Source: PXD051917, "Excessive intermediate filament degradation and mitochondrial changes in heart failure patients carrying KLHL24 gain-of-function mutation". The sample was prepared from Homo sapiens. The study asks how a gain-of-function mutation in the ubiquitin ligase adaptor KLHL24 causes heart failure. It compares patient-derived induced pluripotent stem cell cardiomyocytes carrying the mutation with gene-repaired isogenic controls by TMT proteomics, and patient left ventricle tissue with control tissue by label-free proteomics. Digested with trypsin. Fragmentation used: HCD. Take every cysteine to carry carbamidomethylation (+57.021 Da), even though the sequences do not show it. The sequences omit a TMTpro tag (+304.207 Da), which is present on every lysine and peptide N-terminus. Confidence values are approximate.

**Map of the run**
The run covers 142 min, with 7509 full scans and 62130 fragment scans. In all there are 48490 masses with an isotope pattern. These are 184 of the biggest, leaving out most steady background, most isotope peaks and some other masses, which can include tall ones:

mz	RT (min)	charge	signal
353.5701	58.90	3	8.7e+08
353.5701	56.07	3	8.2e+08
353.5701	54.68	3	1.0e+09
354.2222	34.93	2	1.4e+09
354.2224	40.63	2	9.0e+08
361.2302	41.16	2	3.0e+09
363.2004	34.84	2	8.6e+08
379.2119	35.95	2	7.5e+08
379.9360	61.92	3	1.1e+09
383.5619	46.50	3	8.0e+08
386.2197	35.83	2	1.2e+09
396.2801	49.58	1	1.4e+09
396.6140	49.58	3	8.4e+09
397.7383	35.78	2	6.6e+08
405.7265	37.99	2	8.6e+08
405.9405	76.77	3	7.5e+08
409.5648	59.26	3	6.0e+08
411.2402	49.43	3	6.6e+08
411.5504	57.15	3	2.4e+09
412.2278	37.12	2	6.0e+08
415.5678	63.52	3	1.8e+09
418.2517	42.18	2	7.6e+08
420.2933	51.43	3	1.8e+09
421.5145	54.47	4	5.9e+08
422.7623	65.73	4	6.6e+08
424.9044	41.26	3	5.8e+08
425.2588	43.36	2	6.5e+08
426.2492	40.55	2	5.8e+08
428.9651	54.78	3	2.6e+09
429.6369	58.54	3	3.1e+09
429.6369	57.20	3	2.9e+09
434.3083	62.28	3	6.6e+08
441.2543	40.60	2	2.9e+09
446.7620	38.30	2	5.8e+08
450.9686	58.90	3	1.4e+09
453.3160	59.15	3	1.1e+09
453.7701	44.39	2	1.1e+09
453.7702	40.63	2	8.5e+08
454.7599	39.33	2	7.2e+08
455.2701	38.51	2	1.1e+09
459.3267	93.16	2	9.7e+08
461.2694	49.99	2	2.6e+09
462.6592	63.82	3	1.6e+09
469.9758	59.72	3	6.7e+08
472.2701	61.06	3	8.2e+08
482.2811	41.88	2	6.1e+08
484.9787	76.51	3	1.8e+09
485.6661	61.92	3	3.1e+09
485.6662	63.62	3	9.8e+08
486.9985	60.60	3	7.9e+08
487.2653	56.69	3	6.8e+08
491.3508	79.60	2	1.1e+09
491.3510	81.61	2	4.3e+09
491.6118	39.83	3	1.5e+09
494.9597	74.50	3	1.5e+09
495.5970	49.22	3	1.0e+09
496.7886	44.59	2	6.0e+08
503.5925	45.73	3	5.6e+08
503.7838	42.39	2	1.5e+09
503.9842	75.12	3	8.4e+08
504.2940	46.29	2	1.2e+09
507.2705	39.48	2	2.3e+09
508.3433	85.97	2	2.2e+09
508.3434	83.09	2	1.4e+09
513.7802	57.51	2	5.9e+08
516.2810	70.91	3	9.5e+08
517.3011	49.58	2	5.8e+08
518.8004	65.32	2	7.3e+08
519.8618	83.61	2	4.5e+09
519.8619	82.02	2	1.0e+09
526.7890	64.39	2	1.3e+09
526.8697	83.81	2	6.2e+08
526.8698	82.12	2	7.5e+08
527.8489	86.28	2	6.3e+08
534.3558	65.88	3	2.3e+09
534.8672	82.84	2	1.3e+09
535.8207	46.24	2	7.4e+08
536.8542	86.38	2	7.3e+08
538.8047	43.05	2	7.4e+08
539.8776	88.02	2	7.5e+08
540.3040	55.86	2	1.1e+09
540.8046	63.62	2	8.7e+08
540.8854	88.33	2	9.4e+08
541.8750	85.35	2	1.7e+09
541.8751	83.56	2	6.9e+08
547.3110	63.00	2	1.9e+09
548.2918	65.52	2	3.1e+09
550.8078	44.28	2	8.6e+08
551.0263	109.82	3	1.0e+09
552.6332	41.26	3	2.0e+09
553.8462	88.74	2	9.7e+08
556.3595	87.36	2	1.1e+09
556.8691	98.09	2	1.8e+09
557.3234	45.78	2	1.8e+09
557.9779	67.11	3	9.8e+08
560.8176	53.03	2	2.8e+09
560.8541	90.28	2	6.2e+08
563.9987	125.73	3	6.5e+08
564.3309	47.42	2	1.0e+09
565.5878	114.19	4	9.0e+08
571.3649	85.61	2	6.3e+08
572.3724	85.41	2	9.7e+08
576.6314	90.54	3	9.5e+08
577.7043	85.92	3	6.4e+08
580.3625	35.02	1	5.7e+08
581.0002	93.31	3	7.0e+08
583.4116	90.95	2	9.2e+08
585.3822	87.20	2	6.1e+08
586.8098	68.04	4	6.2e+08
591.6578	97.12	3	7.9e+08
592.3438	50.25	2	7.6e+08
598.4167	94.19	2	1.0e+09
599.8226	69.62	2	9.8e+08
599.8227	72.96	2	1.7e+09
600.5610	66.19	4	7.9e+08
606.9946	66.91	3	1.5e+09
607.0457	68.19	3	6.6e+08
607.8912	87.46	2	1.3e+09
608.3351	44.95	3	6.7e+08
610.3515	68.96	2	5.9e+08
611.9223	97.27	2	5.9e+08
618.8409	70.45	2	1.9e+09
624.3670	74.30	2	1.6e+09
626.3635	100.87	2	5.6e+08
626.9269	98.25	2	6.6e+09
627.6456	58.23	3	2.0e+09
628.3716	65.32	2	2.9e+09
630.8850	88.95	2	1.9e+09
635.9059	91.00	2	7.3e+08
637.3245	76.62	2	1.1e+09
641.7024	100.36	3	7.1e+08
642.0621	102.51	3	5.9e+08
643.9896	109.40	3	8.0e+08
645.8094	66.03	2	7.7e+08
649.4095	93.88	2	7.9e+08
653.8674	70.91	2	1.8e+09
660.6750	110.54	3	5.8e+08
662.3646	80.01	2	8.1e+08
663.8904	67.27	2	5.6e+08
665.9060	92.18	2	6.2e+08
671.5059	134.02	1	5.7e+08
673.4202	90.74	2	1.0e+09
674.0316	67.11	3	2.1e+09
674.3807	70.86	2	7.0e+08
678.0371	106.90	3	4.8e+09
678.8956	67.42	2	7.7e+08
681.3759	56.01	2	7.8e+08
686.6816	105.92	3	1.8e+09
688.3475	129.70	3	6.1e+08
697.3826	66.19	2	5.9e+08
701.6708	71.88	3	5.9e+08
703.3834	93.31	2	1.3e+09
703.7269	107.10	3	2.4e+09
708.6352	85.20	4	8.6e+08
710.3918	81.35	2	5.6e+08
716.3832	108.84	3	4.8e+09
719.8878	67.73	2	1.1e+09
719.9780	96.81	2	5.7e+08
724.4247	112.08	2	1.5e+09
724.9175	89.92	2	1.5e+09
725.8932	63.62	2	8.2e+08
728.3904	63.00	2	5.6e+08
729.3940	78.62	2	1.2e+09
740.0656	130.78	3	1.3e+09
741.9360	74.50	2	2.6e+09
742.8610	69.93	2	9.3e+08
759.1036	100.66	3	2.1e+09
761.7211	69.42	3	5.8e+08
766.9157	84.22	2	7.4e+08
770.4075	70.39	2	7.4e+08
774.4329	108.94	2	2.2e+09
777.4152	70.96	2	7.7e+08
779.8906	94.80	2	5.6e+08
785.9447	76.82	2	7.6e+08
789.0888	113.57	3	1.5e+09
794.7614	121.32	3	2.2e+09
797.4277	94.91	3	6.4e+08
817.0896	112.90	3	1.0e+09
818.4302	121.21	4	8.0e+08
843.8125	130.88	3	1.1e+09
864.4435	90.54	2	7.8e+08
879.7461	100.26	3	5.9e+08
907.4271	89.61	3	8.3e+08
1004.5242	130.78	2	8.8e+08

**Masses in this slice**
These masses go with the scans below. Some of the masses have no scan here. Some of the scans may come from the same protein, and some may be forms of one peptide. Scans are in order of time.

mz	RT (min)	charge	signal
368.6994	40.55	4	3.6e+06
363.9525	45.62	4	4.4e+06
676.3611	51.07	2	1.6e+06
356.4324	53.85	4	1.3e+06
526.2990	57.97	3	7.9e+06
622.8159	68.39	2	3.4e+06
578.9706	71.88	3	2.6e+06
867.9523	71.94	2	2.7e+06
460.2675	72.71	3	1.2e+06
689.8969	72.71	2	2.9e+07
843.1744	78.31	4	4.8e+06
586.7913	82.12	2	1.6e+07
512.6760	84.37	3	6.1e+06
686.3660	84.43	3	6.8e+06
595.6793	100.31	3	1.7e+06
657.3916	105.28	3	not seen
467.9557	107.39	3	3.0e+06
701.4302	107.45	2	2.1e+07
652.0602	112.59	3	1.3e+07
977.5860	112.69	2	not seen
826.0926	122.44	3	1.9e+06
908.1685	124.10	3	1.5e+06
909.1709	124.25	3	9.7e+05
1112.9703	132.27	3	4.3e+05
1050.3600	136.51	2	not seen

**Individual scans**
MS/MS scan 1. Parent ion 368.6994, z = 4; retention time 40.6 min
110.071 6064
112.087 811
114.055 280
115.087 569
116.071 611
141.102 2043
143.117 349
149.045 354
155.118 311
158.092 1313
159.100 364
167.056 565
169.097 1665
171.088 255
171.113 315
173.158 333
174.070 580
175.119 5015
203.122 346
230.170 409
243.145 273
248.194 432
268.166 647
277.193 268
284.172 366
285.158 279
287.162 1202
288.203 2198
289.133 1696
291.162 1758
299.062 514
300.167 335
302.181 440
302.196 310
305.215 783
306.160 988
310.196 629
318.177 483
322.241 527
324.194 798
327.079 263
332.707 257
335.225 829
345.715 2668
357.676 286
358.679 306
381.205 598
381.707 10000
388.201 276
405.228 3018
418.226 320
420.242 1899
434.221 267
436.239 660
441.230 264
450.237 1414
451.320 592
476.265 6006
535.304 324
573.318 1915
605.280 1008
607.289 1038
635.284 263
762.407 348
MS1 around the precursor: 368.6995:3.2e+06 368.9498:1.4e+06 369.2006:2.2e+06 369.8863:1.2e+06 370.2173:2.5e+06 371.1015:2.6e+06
Leading candidate: RGEDHPAVMR [0.99]
What each peak is: [(381.707, "b4++"), (110.071, "imm H"), (476.265, "y4+"), (175.119, "y1+"), (405.228, "y3+"), (141.102, "internal PA-CO"), (573.318, "y5+"), (289.133, "y2-NH3+"), (169.097, "internal PA"), (450.237, "b5++"), (158.092, "y1-NH3+"), (287.162, "y5++"), (306.160, "y2+"), (112.087, "imm R-NH3"), (324.194, "b3++"), (305.215, "intact tag"), (268.166, "internal PAV"), (143.117, "internal AV-CO"), (762.407, "b4+"), (171.113, "internal AV"), (388.201, "y3-NH3+"), (441.230, "b5-H2O++")]

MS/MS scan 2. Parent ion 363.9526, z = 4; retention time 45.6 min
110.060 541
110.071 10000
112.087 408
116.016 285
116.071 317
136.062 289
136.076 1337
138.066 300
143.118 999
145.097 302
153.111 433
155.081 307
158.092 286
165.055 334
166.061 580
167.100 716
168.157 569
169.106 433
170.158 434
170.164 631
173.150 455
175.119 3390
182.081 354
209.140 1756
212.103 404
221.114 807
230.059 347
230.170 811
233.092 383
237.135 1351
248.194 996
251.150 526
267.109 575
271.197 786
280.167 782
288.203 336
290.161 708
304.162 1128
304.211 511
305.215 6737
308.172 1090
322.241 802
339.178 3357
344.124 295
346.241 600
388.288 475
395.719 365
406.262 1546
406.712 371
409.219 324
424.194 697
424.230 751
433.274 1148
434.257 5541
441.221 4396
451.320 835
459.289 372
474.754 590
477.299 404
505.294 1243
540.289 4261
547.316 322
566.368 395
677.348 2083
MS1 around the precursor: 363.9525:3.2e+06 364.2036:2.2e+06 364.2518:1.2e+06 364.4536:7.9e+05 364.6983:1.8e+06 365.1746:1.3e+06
Leading candidate: EATGLHVHER [0.99]
What each peak is: [(110.071, "imm H"), (305.215, "intact tag"), (434.257, "b1+"), (441.221, "y3+"), (540.289, "y4+"), (175.119, "y1+"), (339.178, "y5++"), (677.348, "y5+"), (209.140, "internal HV-CO"), (406.262, "a1+"), (237.135, "internal HV"), (505.294, "b2+"), (304.162, "y2+"), (308.172, "internal GLH"), (221.114, "y3++"), (424.230, "y7++"), (424.194, "y3-NH3+"), (474.754, "y8++"), (267.109, "internal HE"), (251.150, "internal LH"), (112.087, "imm R-NH3"), (477.299, "a2+"), (395.719, "y6++"), (409.219, "internal TGLH"), (158.092, "y1-NH3+")]

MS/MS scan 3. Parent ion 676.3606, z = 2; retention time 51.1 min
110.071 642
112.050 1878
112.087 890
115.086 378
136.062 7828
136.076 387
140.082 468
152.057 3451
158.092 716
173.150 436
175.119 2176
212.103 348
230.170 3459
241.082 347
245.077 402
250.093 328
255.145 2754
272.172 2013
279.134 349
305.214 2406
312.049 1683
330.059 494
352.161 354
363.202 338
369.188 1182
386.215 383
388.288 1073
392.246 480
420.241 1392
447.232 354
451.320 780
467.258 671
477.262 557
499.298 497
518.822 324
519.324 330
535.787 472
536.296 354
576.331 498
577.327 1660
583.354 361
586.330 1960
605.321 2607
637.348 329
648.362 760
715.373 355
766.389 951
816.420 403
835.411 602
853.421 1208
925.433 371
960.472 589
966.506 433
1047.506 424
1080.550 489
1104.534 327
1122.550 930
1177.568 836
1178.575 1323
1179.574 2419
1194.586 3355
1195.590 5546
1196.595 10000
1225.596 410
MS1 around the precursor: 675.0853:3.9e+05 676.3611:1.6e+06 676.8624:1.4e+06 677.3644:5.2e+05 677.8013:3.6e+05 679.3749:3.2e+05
Leading candidate: SGSTESLNPR [0.99]
What each peak is: [(255.145, "y2-NH3+"), (305.214, "intact tag"), (175.119, "y1+"), (272.172, "y2+"), (586.330, "y5+"), (853.421, "b6+"), (369.188, "y3-NH3+"), (766.389, "b5+"), (112.087, "imm R-NH3"), (158.092, "y1-NH3+"), (835.411, "b6-H2O+"), (960.472, "y9+"), (499.298, "y4+"), (1080.550, "b8+"), (392.246, "b1+"), (966.506, "b7+"), (816.420, "y7+"), (386.215, "y3+"), (715.373, "y6+"), (536.296, "b3+"), (637.348, "b4+")]

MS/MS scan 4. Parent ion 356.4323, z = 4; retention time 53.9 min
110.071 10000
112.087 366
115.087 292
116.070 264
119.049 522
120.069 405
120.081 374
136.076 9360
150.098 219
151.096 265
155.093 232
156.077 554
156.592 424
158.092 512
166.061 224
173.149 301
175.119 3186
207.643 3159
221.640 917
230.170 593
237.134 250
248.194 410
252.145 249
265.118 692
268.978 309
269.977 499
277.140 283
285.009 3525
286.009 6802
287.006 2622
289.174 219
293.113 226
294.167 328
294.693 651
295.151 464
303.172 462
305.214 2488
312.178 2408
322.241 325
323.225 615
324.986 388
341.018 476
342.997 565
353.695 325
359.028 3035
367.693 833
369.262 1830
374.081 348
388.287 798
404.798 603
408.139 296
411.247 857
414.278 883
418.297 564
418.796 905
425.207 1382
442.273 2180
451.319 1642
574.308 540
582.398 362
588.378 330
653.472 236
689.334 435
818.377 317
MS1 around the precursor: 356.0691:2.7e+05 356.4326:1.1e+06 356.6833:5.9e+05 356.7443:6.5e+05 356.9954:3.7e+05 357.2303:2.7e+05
Leading candidate: HYEDYVHR [0.99]
What each peak is: [(110.071, "imm H"), (136.076, "imm Y"), (175.119, "y1+"), (305.214, "intact tag"), (312.178, "y2+"), (442.273, "b1+"), (425.207, "b4++"), (221.640, "b1++"), (414.278, "a1+"), (411.247, "y3+"), (367.693, "b3++"), (265.118, "internal YE-CO"), (574.308, "y4+"), (158.092, "y1-NH3+"), (295.151, "y2-NH3+"), (303.172, "b2++"), (689.334, "y5+"), (156.592, "y2++"), (112.087, "imm R-NH3"), (294.167, "b2-H2O++"), (818.377, "y6+"), (408.139, "internal YED"), (237.134, "internal VH"), (293.113, "internal YE")]

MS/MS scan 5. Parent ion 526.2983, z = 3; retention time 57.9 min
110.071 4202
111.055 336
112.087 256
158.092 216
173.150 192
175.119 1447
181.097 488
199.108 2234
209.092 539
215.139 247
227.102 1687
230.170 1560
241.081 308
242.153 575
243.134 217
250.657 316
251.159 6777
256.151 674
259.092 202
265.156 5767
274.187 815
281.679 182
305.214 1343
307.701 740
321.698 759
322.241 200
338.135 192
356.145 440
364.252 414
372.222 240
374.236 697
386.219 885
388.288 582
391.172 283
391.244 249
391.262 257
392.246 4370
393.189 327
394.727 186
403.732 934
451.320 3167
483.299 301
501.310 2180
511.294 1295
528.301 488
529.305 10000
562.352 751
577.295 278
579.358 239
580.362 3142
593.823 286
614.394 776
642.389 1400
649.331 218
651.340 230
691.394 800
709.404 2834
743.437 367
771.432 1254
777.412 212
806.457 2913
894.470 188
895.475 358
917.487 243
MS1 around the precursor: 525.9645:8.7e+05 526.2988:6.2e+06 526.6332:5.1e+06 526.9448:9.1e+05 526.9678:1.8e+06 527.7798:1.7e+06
Leading candidate: SHLEPEEK [0.99]
What each peak is: [(529.305, "b2+"), (265.156, "b2++"), (392.246, "b1+"), (110.071, "imm H"), (451.320, "y1+"), (580.362, "y2+"), (806.457, "y4+"), (709.404, "y3+"), (199.108, "internal EP-CO"), (501.310, "a2+"), (227.102, "internal EP"), (642.389, "b3+"), (305.214, "intact tag"), (511.294, "b2-H2O+"), (771.432, "b4+"), (403.732, "y4++"), (386.219, "b4++"), (691.394, "y3-H2O+"), (614.394, "a3+"), (321.698, "b3++"), (562.352, "y2-H2O+"), (256.151, "b2-H2O++"), (209.092, "internal EP-H2O"), (356.145, "internal EPE"), (364.252, "a1+"), (743.437, "a4+"), (241.081, "internal EE-H2O"), (215.139, "internal LE-CO"), (917.487, "y5-H2O+"), (243.134, "internal LE"), (259.092, "internal EE"), (338.135, "internal EPE-H2O"), (394.727, "y4-H2O++"), (281.679, "y2-H2O++")]

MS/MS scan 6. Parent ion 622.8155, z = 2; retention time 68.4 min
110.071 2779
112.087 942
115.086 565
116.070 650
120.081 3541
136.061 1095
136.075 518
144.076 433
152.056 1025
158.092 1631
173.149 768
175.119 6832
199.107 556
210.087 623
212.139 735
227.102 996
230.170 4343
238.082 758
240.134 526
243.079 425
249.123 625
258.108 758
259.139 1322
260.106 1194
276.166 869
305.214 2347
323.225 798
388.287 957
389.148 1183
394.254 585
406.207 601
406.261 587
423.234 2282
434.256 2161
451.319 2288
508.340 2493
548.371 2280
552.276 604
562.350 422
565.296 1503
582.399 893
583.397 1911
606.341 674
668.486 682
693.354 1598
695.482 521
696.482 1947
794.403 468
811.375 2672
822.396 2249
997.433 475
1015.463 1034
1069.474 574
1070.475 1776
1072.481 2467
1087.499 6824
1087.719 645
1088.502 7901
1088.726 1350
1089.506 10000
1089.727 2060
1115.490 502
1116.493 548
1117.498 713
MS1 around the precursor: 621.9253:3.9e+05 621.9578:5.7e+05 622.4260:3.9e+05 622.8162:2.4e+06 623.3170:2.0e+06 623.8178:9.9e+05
Leading candidate: EMQEFTR [0.99]
What each peak is: [(175.119, "y1+"), (120.081, "imm F"), (811.375, "y6+"), (305.214, "intact tag"), (423.234, "y3+"), (822.396, "b4+"), (434.256, "b1+"), (158.092, "y1-NH3+"), (693.354, "b3+"), (565.296, "b2+"), (259.139, "y2-NH3+"), (389.148, "internal MQE"), (112.087, "imm R-NH3"), (276.166, "y2+"), (552.276, "y4+"), (406.207, "y3-NH3+"), (406.261, "a1+"), (794.403, "a4+")]

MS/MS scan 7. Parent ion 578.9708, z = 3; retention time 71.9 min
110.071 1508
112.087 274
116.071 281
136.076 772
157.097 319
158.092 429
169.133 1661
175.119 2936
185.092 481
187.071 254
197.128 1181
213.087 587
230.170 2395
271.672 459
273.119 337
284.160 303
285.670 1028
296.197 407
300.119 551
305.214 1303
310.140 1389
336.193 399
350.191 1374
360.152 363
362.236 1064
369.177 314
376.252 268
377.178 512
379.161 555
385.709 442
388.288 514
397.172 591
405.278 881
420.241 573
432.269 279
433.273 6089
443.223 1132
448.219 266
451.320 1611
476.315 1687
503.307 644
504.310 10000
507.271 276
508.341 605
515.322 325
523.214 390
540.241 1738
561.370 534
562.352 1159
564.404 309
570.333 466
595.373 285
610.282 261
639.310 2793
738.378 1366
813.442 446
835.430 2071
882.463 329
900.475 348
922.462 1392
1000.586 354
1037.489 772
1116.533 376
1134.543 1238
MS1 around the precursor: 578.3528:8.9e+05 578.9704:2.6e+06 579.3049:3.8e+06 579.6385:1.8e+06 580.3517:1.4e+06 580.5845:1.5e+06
Leading candidate: GAAPPDSPVVYSDR [0.99]
What each peak is: [(504.310, "b3+"), (433.273, "b2+"), (175.119, "y1+"), (639.310, "y5+"), (835.430, "y7+"), (540.241, "y4+"), (476.315, "a3+"), (169.133, "internal PV-CO"), (922.462, "y8+"), (310.140, "internal PPD"), (738.378, "y6+"), (305.214, "intact tag"), (1134.543, "y10+"), (197.128, "internal PV"), (362.236, "b1+"), (405.278, "a2+"), (136.076, "imm Y"), (1037.489, "y9+"), (397.172, "internal PPDS"), (213.087, "internal PD"), (300.119, "internal PDS"), (377.178, "y3+"), (185.092, "internal SP"), (813.442, "b6+"), (158.092, "y1-NH3+"), (296.197, "internal PVV"), (523.214, "y4-NH3+"), (1116.533, "y10-H2O+"), (360.152, "y3-NH3+"), (900.475, "b7+"), (273.119, "y2-NH3+"), (882.463, "b7-H2O+"), (157.097, "internal SP-CO"), (284.160, "internal SPV"), (112.087, "imm R-NH3")]

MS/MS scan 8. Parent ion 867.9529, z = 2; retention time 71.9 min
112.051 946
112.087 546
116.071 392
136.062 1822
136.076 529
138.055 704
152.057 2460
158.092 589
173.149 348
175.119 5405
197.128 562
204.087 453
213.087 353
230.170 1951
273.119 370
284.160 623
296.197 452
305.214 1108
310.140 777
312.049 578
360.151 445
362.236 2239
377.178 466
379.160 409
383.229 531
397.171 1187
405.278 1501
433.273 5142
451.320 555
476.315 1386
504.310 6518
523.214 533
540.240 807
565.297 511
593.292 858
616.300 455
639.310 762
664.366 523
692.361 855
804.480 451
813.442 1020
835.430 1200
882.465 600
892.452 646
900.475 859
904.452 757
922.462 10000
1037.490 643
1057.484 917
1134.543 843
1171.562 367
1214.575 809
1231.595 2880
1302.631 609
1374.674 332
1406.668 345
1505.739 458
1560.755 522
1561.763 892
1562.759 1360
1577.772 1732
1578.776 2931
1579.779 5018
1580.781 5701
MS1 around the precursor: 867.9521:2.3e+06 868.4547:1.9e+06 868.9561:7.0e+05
Same neutral mass as scan 7, in a different charge state and at about the same time. Shared peaks include scan 7's y1+, y3+, y4+, y5+, y7+, y8+, y9+ and y10+.
Leading candidate: GAAPPDSPVVYSDR [0.99]
What each peak is: [(922.462, "y8+"), (504.310, "b3+"), (175.119, "y1+"), (433.273, "b2+"), (1231.595, "y11+"), (362.236, "b1+"), (405.278, "a2+"), (476.315, "a3+"), (835.430, "y7+"), (397.171, "internal PPDS"), (305.214, "intact tag"), (813.442, "b6+"), (900.475, "b7+"), (593.292, "internal PPDSPV"), (1134.543, "y10+"), (1214.575, "y11-NH3+"), (540.240, "y4+"), (310.140, "internal PPD"), (639.310, "y5+"), (904.452, "y8-H2O+"), (1037.490, "y9+"), (284.160, "internal SPV"), (1302.631, "y12+"), (882.465, "b7-H2O+"), (158.092, "y1-NH3+"), (197.128, "internal PV"), (112.087, "imm R-NH3"), (523.214, "y4-NH3+"), (383.229, "internal SPVV"), (136.076, "imm Y"), (377.178, "y3+"), (616.300, "y11++"), (296.197, "internal PVV"), (360.151, "y3-NH3+"), (273.119, "y2-NH3+"), (213.087, "internal PD")]

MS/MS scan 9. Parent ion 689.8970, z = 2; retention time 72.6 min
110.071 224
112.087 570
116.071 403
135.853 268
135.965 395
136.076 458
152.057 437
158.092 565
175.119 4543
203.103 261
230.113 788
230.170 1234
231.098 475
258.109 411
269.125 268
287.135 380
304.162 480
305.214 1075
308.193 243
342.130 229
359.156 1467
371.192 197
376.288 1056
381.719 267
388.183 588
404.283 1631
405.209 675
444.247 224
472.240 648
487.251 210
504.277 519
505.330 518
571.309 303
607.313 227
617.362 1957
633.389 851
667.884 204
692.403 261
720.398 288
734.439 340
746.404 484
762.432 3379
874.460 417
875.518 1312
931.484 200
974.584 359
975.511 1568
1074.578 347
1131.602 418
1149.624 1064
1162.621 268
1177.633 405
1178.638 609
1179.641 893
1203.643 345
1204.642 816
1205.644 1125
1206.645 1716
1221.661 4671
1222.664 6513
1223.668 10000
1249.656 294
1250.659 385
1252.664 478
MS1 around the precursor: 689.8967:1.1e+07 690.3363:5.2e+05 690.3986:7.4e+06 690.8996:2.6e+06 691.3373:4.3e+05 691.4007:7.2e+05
Leading candidate: VTQEIVTER [0.99]
What each peak is: [(175.119, "y1+"), (762.432, "b4+"), (617.362, "y5+"), (404.283, "b1+"), (975.511, "y8+"), (359.156, "internal TQE"), (875.518, "b5+"), (305.214, "intact tag"), (376.288, "a1+"), (633.389, "b3+"), (405.209, "y3+"), (472.240, "internal TQEI"), (388.183, "y3-NH3+"), (112.087, "imm R-NH3"), (158.092, "y1-NH3+"), (504.277, "y4+"), (505.330, "b2+"), (746.404, "y6+"), (304.162, "y2+"), (874.460, "y7+"), (287.135, "y2-NH3+"), (974.584, "b6+"), (734.439, "a4+"), (487.251, "y4-NH3+"), (371.192, "internal QEI")]

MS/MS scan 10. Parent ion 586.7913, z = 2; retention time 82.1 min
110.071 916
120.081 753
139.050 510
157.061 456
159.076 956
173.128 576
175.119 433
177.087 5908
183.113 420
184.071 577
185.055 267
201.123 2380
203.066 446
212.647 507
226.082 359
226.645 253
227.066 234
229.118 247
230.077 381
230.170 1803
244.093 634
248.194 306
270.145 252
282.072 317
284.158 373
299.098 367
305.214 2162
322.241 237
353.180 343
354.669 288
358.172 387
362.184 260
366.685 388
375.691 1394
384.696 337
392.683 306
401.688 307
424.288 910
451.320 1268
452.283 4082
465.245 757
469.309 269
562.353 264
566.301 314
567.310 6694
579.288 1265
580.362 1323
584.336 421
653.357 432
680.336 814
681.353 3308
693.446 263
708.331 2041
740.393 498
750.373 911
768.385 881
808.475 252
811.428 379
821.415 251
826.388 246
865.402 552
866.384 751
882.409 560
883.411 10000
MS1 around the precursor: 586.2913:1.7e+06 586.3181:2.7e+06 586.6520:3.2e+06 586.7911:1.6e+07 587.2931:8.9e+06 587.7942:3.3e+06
Leading candidate: FDNSDLSA [0.99]
What each peak is: [(883.411, "b5+"), (567.310, "b2+"), (177.087, "y2+"), (452.283, "b1+"), (681.353, "b3+"), (201.123, "internal LS"), (305.214, "intact tag"), (159.076, "y2-H2O+"), (750.373, "b4-H2O+"), (424.288, "a1+"), (768.385, "b4+"), (120.081, "imm F"), (866.384, "b5-NH3+"), (173.128, "internal LS-CO"), (865.402, "b5-H2O+"), (740.393, "a4+"), (203.066, "internal SD"), (653.357, "a3+"), (183.113, "internal LS-H2O"), (230.077, "internal DN"), (185.055, "internal SD-H2O"), (229.118, "internal DL")]
Probable second peptide in the scan: CNELQDIEK [z=3] - y1+ 451.320, b2+ 579.288, y2+ 580.362, y3+ 693.446, b3+ 708.331, y4+ 808.475, b4+ 821.415

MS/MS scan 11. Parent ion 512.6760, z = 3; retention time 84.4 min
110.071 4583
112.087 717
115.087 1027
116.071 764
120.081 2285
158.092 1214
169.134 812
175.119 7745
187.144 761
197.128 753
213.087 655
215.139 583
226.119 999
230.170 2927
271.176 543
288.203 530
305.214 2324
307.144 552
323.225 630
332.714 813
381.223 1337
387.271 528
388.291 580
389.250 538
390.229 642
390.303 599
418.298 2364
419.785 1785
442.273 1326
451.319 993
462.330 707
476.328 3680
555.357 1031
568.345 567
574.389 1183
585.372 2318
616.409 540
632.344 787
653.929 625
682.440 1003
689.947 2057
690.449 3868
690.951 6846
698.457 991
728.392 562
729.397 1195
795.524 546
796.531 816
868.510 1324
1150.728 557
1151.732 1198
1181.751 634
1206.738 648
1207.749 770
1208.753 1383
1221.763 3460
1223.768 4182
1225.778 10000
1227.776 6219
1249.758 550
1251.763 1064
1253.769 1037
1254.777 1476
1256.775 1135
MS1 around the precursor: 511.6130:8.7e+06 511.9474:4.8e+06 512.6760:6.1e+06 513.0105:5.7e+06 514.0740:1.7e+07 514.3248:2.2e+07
Leading candidate: TKLPVTLR [0.98]
What each peak is: [(175.119, "y1+"), (476.328, "b3++"), (305.214, "intact tag"), (585.372, "y5+"), (419.785, "b2++"), (158.092, "y1-NH3+"), (574.389, "b5++"), (698.457, "y6+"), (112.087, "imm R-NH3"), (568.345, "y5-NH3+"), (271.176, "y2-NH3+"), (389.250, "y3+"), (288.203, "y2+")]

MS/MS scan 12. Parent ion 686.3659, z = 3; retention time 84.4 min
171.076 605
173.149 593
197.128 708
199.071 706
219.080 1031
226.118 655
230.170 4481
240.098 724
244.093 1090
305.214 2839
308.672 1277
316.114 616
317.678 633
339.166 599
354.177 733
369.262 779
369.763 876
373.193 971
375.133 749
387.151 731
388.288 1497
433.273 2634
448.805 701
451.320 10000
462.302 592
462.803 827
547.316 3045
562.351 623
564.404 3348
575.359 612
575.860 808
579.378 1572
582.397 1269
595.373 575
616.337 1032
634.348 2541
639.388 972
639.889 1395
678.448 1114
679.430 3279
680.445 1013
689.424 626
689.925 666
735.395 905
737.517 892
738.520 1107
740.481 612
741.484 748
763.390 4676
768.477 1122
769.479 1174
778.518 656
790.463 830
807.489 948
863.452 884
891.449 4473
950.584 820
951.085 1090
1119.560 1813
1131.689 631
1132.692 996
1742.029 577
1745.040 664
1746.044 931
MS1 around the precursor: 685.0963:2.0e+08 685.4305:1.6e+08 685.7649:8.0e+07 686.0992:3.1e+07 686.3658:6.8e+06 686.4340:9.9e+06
Leading candidate: QNSEQIDMQDIK [0.99]
What each peak is: [(451.320, "y1+"), (763.390, "b4+"), (891.449, "b5+"), (564.404, "y2+"), (679.430, "y3+"), (547.316, "b2+"), (305.214, "intact tag"), (433.273, "b1+"), (634.348, "b3+"), (1119.560, "b7+"), (244.093, "internal QD"), (616.337, "b3-H2O+"), (807.489, "y4+"), (735.395, "a4+"), (863.452, "a5+"), (790.463, "y4-NH3+"), (375.133, "internal DMQ")]

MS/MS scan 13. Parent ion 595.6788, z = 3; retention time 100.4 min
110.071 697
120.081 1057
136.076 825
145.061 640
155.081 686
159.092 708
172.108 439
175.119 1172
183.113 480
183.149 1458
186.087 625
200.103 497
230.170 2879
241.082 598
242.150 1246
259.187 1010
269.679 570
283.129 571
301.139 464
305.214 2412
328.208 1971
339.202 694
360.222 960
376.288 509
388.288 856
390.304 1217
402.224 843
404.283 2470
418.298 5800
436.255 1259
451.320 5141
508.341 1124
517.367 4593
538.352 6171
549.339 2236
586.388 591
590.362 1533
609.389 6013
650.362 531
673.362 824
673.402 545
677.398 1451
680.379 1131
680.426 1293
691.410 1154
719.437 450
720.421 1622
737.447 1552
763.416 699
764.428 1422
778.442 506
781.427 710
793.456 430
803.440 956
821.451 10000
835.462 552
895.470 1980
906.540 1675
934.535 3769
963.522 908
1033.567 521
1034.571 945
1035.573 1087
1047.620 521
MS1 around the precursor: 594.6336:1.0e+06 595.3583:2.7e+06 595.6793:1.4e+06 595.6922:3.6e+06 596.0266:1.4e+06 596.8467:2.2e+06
Leading candidate: MIMTNPIATGK [0.98]
What each peak is: [(609.389, "y3+"), (451.320, "y1+"), (305.214, "intact tag"), (549.339, "b2+"), (895.470, "b5+"), (680.426, "y4+"), (436.255, "b1+"), (680.379, "b3+"), (508.341, "y2+"), (781.427, "b4+"), (763.416, "b4-H2O+")]

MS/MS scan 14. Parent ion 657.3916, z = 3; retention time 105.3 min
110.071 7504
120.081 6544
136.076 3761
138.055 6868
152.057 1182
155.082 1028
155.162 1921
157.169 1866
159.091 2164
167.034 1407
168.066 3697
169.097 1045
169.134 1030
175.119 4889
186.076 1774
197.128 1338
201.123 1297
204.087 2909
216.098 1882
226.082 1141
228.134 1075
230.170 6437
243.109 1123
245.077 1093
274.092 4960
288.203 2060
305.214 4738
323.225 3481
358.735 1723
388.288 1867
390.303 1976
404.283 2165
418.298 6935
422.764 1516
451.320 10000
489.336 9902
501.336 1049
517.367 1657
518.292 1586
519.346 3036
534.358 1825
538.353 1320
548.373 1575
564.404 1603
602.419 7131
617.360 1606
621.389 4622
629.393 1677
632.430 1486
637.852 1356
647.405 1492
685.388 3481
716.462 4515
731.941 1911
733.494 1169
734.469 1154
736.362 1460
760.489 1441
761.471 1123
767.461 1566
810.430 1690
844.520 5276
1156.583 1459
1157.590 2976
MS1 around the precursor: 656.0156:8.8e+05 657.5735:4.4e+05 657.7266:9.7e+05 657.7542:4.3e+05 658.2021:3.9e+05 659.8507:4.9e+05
Leading candidate: LALNQISQISM[Oxidation]K [0.98]
What each peak is: [(451.320, "y1+"), (489.336, "b2+"), (602.419, "b3+"), (418.298, "b1+"), (844.520, "b5+"), (305.214, "intact tag"), (621.389, "y3-CH4SO+"), (716.462, "b4+"), (685.388, "y3+"), (390.303, "a1+"), (534.358, "y2-CH4SO+"), (518.292, "y11+++"), (734.469, "y4-CH4SO+")]

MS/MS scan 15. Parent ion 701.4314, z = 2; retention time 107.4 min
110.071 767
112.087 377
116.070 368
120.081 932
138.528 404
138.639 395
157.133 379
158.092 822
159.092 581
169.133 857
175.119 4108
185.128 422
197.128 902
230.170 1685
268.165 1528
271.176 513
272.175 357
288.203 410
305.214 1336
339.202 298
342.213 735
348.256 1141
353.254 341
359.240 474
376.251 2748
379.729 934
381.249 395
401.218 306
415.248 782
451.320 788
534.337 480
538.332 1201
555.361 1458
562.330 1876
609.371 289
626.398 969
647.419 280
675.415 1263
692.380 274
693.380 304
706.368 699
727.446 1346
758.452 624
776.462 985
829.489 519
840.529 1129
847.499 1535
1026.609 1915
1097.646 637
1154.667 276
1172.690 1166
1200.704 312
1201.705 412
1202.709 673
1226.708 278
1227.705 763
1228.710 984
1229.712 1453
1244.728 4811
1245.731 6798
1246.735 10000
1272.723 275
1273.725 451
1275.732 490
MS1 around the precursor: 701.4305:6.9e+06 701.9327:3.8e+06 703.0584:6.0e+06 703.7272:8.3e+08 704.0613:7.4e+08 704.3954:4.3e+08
Leading candidate: AWITAPVALR [0.99]
What each peak is: [(175.119, "y1+"), (376.251, "b1+"), (1026.609, "y9+"), (562.330, "b2+"), (847.499, "b5+"), (268.165, "internal APV"), (555.361, "y5+"), (727.446, "y7+"), (305.214, "intact tag"), (675.415, "b3+"), (538.332, "y5-NH3+"), (348.256, "a1+"), (840.529, "y8+"), (776.462, "b4+"), (626.398, "y6+"), (158.092, "y1-NH3+"), (342.213, "y3-NH3+"), (758.452, "b4-H2O+"), (159.092, "imm W"), (829.489, "b5-H2O+"), (271.176, "y2-NH3+"), (534.337, "a2+"), (359.240, "y3+"), (288.203, "y2+"), (381.249, "internal PVAL"), (112.087, "imm R-NH3"), (401.218, "internal WIT"), (339.202, "internal APVA"), (609.371, "y6-NH3+"), (647.419, "a3+")]

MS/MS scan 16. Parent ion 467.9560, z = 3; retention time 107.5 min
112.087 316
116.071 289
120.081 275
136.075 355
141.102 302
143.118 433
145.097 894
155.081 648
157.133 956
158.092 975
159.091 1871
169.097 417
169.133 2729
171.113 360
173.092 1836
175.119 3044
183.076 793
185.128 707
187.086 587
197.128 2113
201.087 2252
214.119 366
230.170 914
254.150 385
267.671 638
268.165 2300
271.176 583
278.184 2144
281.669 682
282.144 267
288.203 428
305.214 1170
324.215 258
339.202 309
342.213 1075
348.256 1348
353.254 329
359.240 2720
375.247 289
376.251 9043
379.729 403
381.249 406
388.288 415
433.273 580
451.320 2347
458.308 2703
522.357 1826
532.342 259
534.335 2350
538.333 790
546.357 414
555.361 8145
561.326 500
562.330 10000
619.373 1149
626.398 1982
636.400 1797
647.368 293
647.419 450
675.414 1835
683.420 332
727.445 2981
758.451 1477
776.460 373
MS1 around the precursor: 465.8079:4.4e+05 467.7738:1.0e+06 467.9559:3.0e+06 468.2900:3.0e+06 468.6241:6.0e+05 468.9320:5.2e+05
Same neutral mass as scan 15, in a different charge state and at about the same time. Shared peaks include that scan's b3+, b4+, y1+, y2+, y3+, y5+, y6+ and y7+.
Leading candidate: AWITAPVALR [0.99]
What each peak is: [(562.330, "b2+"), (376.251, "b1+"), (555.361, "y5+"), (175.119, "y1+"), (727.445, "y7+"), (169.133, "internal PV-CO"), (359.240, "y3+"), (458.308, "y4+"), (534.335, "a2+"), (268.165, "internal APV"), (278.184, "y5++"), (197.128, "internal PV"), (626.398, "y6+"), (159.091, "imm W"), (173.092, "internal TA"), (675.414, "b3+"), (758.451, "b4-H2O+"), (348.256, "a1+"), (305.214, "intact tag"), (342.213, "y3-NH3+"), (158.092, "y1-NH3+"), (157.133, "internal AL-CO"), (145.097, "internal TA-CO"), (538.333, "y5-NH3+"), (185.128, "internal AL"), (155.081, "internal TA-H2O"), (271.176, "y2-NH3+"), (647.419, "a3+"), (143.118, "internal VA-CO"), (288.203, "y2+"), (169.097, "internal AP"), (381.249, "internal PVAL"), (776.460, "b4+"), (171.113, "internal VA"), (112.087, "imm R-NH3"), (339.202, "internal APVA"), (141.102, "internal AP-CO")]

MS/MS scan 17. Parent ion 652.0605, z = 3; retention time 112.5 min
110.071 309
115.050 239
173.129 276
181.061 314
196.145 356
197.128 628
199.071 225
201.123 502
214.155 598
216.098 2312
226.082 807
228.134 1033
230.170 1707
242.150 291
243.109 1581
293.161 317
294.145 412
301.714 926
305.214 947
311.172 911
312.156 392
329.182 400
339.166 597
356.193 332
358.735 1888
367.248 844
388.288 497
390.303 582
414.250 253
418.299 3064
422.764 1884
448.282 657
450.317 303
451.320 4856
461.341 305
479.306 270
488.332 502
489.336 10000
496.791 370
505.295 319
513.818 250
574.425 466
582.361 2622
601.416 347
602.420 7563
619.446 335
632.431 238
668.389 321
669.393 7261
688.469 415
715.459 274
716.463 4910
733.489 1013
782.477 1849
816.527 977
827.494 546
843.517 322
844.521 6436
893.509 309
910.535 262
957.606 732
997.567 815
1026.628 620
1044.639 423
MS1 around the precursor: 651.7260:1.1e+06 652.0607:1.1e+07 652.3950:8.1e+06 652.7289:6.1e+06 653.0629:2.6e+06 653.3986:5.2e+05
Against scan 14, this peptide measures about 15.99 Da lighter. Recurring here: that scan's b1+, b2+, b3+, b4+, b5+ and y1+. Shifted by that mass: that scan's y3+ to 669.393.
Leading candidate: LALNQISQISMK [0.99]
What each peak is: [(489.336, "b2+"), (602.420, "b3+"), (669.393, "y3+"), (844.521, "b5+"), (716.463, "b4+"), (451.320, "y1+"), (418.299, "b1+"), (582.361, "y2+"), (216.098, "internal SQ"), (782.477, "y4+"), (243.109, "internal NQ"), (228.134, "internal LN"), (816.527, "a5+"), (305.214, "intact tag"), (311.172, "internal QIS-H2O"), (997.567, "y6+"), (957.606, "b6+"), (1026.628, "b7-H2O+"), (214.155, "internal QI-CO"), (390.303, "a1+"), (827.494, "b5-NH3+"), (201.123, "internal IS"), (574.425, "a3+"), (1044.639, "b7+"), (688.469, "a4+"), (329.182, "internal QIS"), (356.193, "internal LNQ"), (893.509, "y5-NH3+"), (461.341, "a2+"), (242.150, "internal QI"), (173.129, "internal IS-CO"), (910.535, "y5+")]

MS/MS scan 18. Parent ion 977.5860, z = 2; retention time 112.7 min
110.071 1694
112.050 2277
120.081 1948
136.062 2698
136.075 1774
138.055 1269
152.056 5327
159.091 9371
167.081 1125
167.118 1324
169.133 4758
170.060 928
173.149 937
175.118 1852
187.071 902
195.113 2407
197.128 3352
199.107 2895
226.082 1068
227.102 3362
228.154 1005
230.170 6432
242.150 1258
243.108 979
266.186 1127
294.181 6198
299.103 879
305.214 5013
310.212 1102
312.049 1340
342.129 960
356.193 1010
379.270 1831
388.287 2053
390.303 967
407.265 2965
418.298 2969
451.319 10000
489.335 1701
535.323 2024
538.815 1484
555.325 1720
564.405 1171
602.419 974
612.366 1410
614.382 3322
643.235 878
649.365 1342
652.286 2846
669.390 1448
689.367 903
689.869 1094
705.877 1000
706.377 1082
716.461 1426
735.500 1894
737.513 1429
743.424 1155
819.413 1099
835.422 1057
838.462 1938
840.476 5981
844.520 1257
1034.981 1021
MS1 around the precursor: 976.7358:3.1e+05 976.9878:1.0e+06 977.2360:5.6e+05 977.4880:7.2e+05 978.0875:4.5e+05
The same neutral mass as scan 17, in a different charge state and at about the same time. The peaks in common include scan 17's b1+, b2+, b3+, b4+, b5+, y1+ and y3+.
Leading candidate: LALNQISQISMK [0.90]
What each peak is: [(451.319, "y1+"), (305.214, "intact tag"), (418.298, "b1+"), (489.335, "b2+"), (669.390, "y3+"), (716.461, "b4+"), (844.520, "b5+"), (602.419, "b3+"), (390.303, "a1+")]

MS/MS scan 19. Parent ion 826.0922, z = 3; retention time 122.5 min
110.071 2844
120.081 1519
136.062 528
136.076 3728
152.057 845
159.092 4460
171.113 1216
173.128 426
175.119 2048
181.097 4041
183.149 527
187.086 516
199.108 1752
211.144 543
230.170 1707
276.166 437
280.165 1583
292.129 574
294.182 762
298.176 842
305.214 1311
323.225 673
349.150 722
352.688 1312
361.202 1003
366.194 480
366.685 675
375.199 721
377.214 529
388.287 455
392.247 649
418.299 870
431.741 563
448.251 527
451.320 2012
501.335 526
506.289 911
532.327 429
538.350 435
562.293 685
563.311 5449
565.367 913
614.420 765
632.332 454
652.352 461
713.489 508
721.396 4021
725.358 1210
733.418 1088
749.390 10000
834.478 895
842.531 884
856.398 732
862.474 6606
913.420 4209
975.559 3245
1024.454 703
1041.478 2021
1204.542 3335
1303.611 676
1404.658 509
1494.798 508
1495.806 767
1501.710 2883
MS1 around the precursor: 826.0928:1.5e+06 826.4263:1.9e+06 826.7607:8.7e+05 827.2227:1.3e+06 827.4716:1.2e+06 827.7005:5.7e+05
Leading candidate: SNGWILPTVYQGMYNATTR [0.99]
What each peak is: [(749.390, "b4+"), (862.474, "b5+"), (563.311, "b3+"), (159.092, "imm W"), (913.420, "y8+"), (181.097, "internal PT-H2O"), (721.396, "a4+"), (136.076, "imm Y"), (1204.542, "y10+"), (975.559, "b6+"), (1501.710, "y13+"), (175.119, "y1+"), (1041.478, "y9+"), (199.108, "internal PT"), (280.165, "internal PTV-H2O"), (305.214, "intact tag"), (171.113, "internal PT-CO"), (725.358, "y6+"), (506.289, "b2+"), (834.478, "a5+"), (298.176, "internal PTV"), (856.398, "y7+"), (349.150, "internal YQG"), (1024.454, "y9-NH3+"), (562.293, "y5+"), (1303.611, "y11+"), (392.247, "b1+"), (292.129, "internal YQ"), (211.144, "internal LP"), (377.214, "y3+"), (183.149, "internal LP-CO"), (448.251, "y4+"), (1404.658, "y12+"), (276.166, "y2+")]

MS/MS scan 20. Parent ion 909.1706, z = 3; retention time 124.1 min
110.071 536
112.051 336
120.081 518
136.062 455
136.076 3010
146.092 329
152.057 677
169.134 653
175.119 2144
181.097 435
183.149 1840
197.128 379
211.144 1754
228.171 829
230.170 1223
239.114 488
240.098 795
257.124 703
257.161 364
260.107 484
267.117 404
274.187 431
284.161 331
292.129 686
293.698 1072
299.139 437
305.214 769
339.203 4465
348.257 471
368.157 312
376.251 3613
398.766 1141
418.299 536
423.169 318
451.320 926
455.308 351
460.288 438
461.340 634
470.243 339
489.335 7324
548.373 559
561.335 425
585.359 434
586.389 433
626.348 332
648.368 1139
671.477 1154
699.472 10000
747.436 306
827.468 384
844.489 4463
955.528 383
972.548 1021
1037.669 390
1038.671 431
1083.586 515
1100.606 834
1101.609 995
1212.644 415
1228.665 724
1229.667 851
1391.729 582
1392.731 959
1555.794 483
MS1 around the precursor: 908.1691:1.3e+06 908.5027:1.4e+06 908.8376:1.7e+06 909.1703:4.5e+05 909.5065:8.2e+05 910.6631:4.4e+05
Leading candidate: AIPLPIQMYYQQQPVSTSVVR picked at isotope +3 [0.99]
What each peak is: [(699.472, "b4+"), (489.335, "b2+"), (339.203, "internal PIQ"), (844.489, "y8+"), (376.251, "b1+"), (136.076, "imm Y"), (175.119, "y1+"), (183.149, "internal IP-CO"), (211.144, "internal IP"), (671.477, "a4+"), (648.368, "y6+"), (972.548, "y9+"), (1101.609, "y10+ M+1"), (1392.731, "y12+ M+1"), (1229.667, "y11+ M+1"), (1100.606, "y10+"), (305.214, "intact tag"), (1228.665, "y11+"), (257.124, "internal QQ"), (292.129, "internal YQ"), (169.134, "internal PV-CO"), (461.340, "a2+"), (1391.729, "y12+"), (1083.586, "y10-NH3+"), (260.107, "internal QM"), (348.257, "a1+"), (460.288, "y4+"), (586.389, "b3+"), (274.187, "y2+"), (1038.671, "b7+ M+1"), (561.335, "y5+"), (1037.669, "b7+"), (827.468, "y8-NH3+"), (955.528, "y9-NH3+"), (197.128, "internal PV"), (257.161, "y2-NH3+"), (470.243, "internal PIQM"), (284.161, "internal PVS"), (423.169, "internal QMY"), (747.436, "y7+")]

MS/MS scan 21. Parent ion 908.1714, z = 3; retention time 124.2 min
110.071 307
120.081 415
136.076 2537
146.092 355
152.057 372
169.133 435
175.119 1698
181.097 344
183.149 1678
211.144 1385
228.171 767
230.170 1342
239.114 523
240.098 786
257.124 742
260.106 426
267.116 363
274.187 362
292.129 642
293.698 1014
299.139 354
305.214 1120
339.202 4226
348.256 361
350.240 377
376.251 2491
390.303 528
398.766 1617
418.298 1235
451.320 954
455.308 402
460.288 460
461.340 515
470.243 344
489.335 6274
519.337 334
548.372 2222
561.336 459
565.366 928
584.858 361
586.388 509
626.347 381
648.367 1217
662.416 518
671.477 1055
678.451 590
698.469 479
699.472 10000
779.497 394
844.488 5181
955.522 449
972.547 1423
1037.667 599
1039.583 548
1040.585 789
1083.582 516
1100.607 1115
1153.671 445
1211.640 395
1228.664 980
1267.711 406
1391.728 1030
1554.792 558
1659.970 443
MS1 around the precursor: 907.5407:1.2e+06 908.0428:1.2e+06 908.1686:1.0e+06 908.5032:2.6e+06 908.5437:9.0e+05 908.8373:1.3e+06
Leading candidate: AIPLPIQMYYQQQPVSTSVVR [0.99]
What each peak is: [(699.472, "b4+"), (489.335, "b2+"), (844.488, "y8+"), (339.202, "internal PIQ"), (136.076, "imm Y"), (376.251, "b1+"), (175.119, "y1+"), (183.149, "internal IP-CO"), (972.547, "y9+"), (211.144, "internal IP"), (648.367, "y6+"), (305.214, "intact tag"), (1100.607, "y10+"), (671.477, "a4+"), (1391.728, "y12+"), (1228.664, "y11+"), (257.124, "internal QQ"), (292.129, "internal YQ"), (1037.667, "b7+"), (1554.792, "y13+"), (1083.582, "y10-NH3+"), (461.340, "a2+"), (586.388, "b3+"), (460.288, "y4+"), (561.336, "y5+"), (955.522, "y9-NH3+"), (260.106, "internal QM"), (1211.640, "y11-NH3+"), (274.187, "y2+"), (348.256, "a1+"), (470.243, "internal PIQM")]
Probable second peptide in the scan: LFLTMEINPK [z=2] - y1+ 451.320, y2+ 548.372, b2+ 565.366, y3+ 662.416, b3+ 678.451, b4+ 779.497, b6+ 1039.583

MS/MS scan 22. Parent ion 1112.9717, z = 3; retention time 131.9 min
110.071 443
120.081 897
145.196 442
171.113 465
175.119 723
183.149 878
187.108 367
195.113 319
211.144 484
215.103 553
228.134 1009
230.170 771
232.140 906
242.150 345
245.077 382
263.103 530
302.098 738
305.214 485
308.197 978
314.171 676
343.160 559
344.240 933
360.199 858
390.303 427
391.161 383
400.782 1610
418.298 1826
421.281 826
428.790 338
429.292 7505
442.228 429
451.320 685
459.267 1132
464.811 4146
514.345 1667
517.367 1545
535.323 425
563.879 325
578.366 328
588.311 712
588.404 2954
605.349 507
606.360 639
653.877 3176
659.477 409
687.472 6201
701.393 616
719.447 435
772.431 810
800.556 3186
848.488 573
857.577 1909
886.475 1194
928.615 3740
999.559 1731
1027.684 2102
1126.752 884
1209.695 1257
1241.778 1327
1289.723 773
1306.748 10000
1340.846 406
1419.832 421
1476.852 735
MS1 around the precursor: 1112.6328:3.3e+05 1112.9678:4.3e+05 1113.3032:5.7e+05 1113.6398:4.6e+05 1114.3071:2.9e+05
Leading candidate: unidentified
Part of the spectrum fits: IVAVIGAVVDVQFDEGLPPILNALEVQGR [z=3] - y1+ 175.119, y2+ 232.140, y3+ 360.199, y4+ 459.267, b2+ 517.367, y5+ 588.311, b3+ 588.404, b4+ 687.472, y6+ 701.393, y7+ 772.431, b5+ 800.556, b6+ 857.577, y8+ 886.475, b7+ 928.615, y9+ 999.559, b8+ 1027.684, b9+ 1126.752, y11+ 1209.695, b10+ 1241.778, y12+ 1306.748, b11+ 1340.846, y13+ 1419.832, y14+ 1476.852

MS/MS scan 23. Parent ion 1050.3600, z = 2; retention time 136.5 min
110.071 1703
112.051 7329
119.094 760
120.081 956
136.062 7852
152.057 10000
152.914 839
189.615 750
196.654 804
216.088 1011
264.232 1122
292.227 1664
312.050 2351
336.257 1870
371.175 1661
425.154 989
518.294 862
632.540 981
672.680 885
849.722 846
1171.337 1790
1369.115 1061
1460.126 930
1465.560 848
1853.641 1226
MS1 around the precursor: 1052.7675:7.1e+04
Leading candidate: none found

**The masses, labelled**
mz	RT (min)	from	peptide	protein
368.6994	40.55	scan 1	RGEDHPAVMR	HIRIP3
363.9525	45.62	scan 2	EATGLHVHER	ARID2
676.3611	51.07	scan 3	SGSTESLNPR	COG3
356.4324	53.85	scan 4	HYEDYVHR	DDX46
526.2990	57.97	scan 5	SHLEPEEK	HIRIP3
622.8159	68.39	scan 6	EMQEFTR	HIRIP3
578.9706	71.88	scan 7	GAAPPDSPVVYSDR	LMCD1
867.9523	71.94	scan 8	GAAPPDSPVVYSDR	LMCD1
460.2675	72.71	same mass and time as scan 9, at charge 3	VTQEIVTER	DSG2
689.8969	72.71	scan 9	VTQEIVTER	DSG2
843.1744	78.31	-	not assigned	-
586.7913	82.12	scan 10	FDNSDLSA	PUF60
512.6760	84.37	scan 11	TKLPVTLR	COG3
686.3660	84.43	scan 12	QNSEQIDMQDIK	ARID2
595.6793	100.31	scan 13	MIMTNPIATGK	LMCD1
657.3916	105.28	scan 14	LALNQISQISM[Oxidation]K	MRRF
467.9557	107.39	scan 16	AWITAPVALR	DSG2
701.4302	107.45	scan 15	AWITAPVALR	DSG2
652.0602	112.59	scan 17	LALNQISQISMK	MRRF
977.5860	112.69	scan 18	LALNQISQISMK	MRRF
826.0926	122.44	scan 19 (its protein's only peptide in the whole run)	SNGWILPTVYQGMYNATTR	AKR7A2 (rests on one peptide)
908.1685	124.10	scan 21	AIPLPIQMYYQQQPVSTSVVR	ARID2
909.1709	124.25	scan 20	AIPLPIQMYYQQQPVSTSVVR picked at isotope +3	ARID2
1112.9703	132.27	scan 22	not assigned	-
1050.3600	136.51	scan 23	not assigned	-

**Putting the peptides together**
- Scans 1, 5 and 6: 3 peptides of HIRA-interacting protein 3 (HIRIP3, Q9BW71). These scans cover residues 6-12, 40-47 and 419-428 of its 556 residues.
- Scans 2, 12, 20 and 21: 3 peptides of AT-rich interactive domain-containing protein 2 (ARID2, Q68CP9). These scans cover residues 603-623, 1252-1261 and 1339-1350 of its 1835 residues.
- Scans 3 and 11: 2 peptides of Conserved oligomeric Golgi complex subunit 3 (COG3, Q96JB2). These scans cover residues 531-540 and 759-766 of its 828 residues.
- Scans 7, 8 and 13: 2 peptides of LIM and cysteine-rich domains protein 1 (LMCD1, Q9NZU5). These scans cover residues 99-109 and 248-261 of its 365 residues.
- Scans 9, 15 and 16: 2 peptides of Desmoglein-2 (DSG2, Q14126). These scans cover residues 50-59 and 902-910 of its 1118 residues.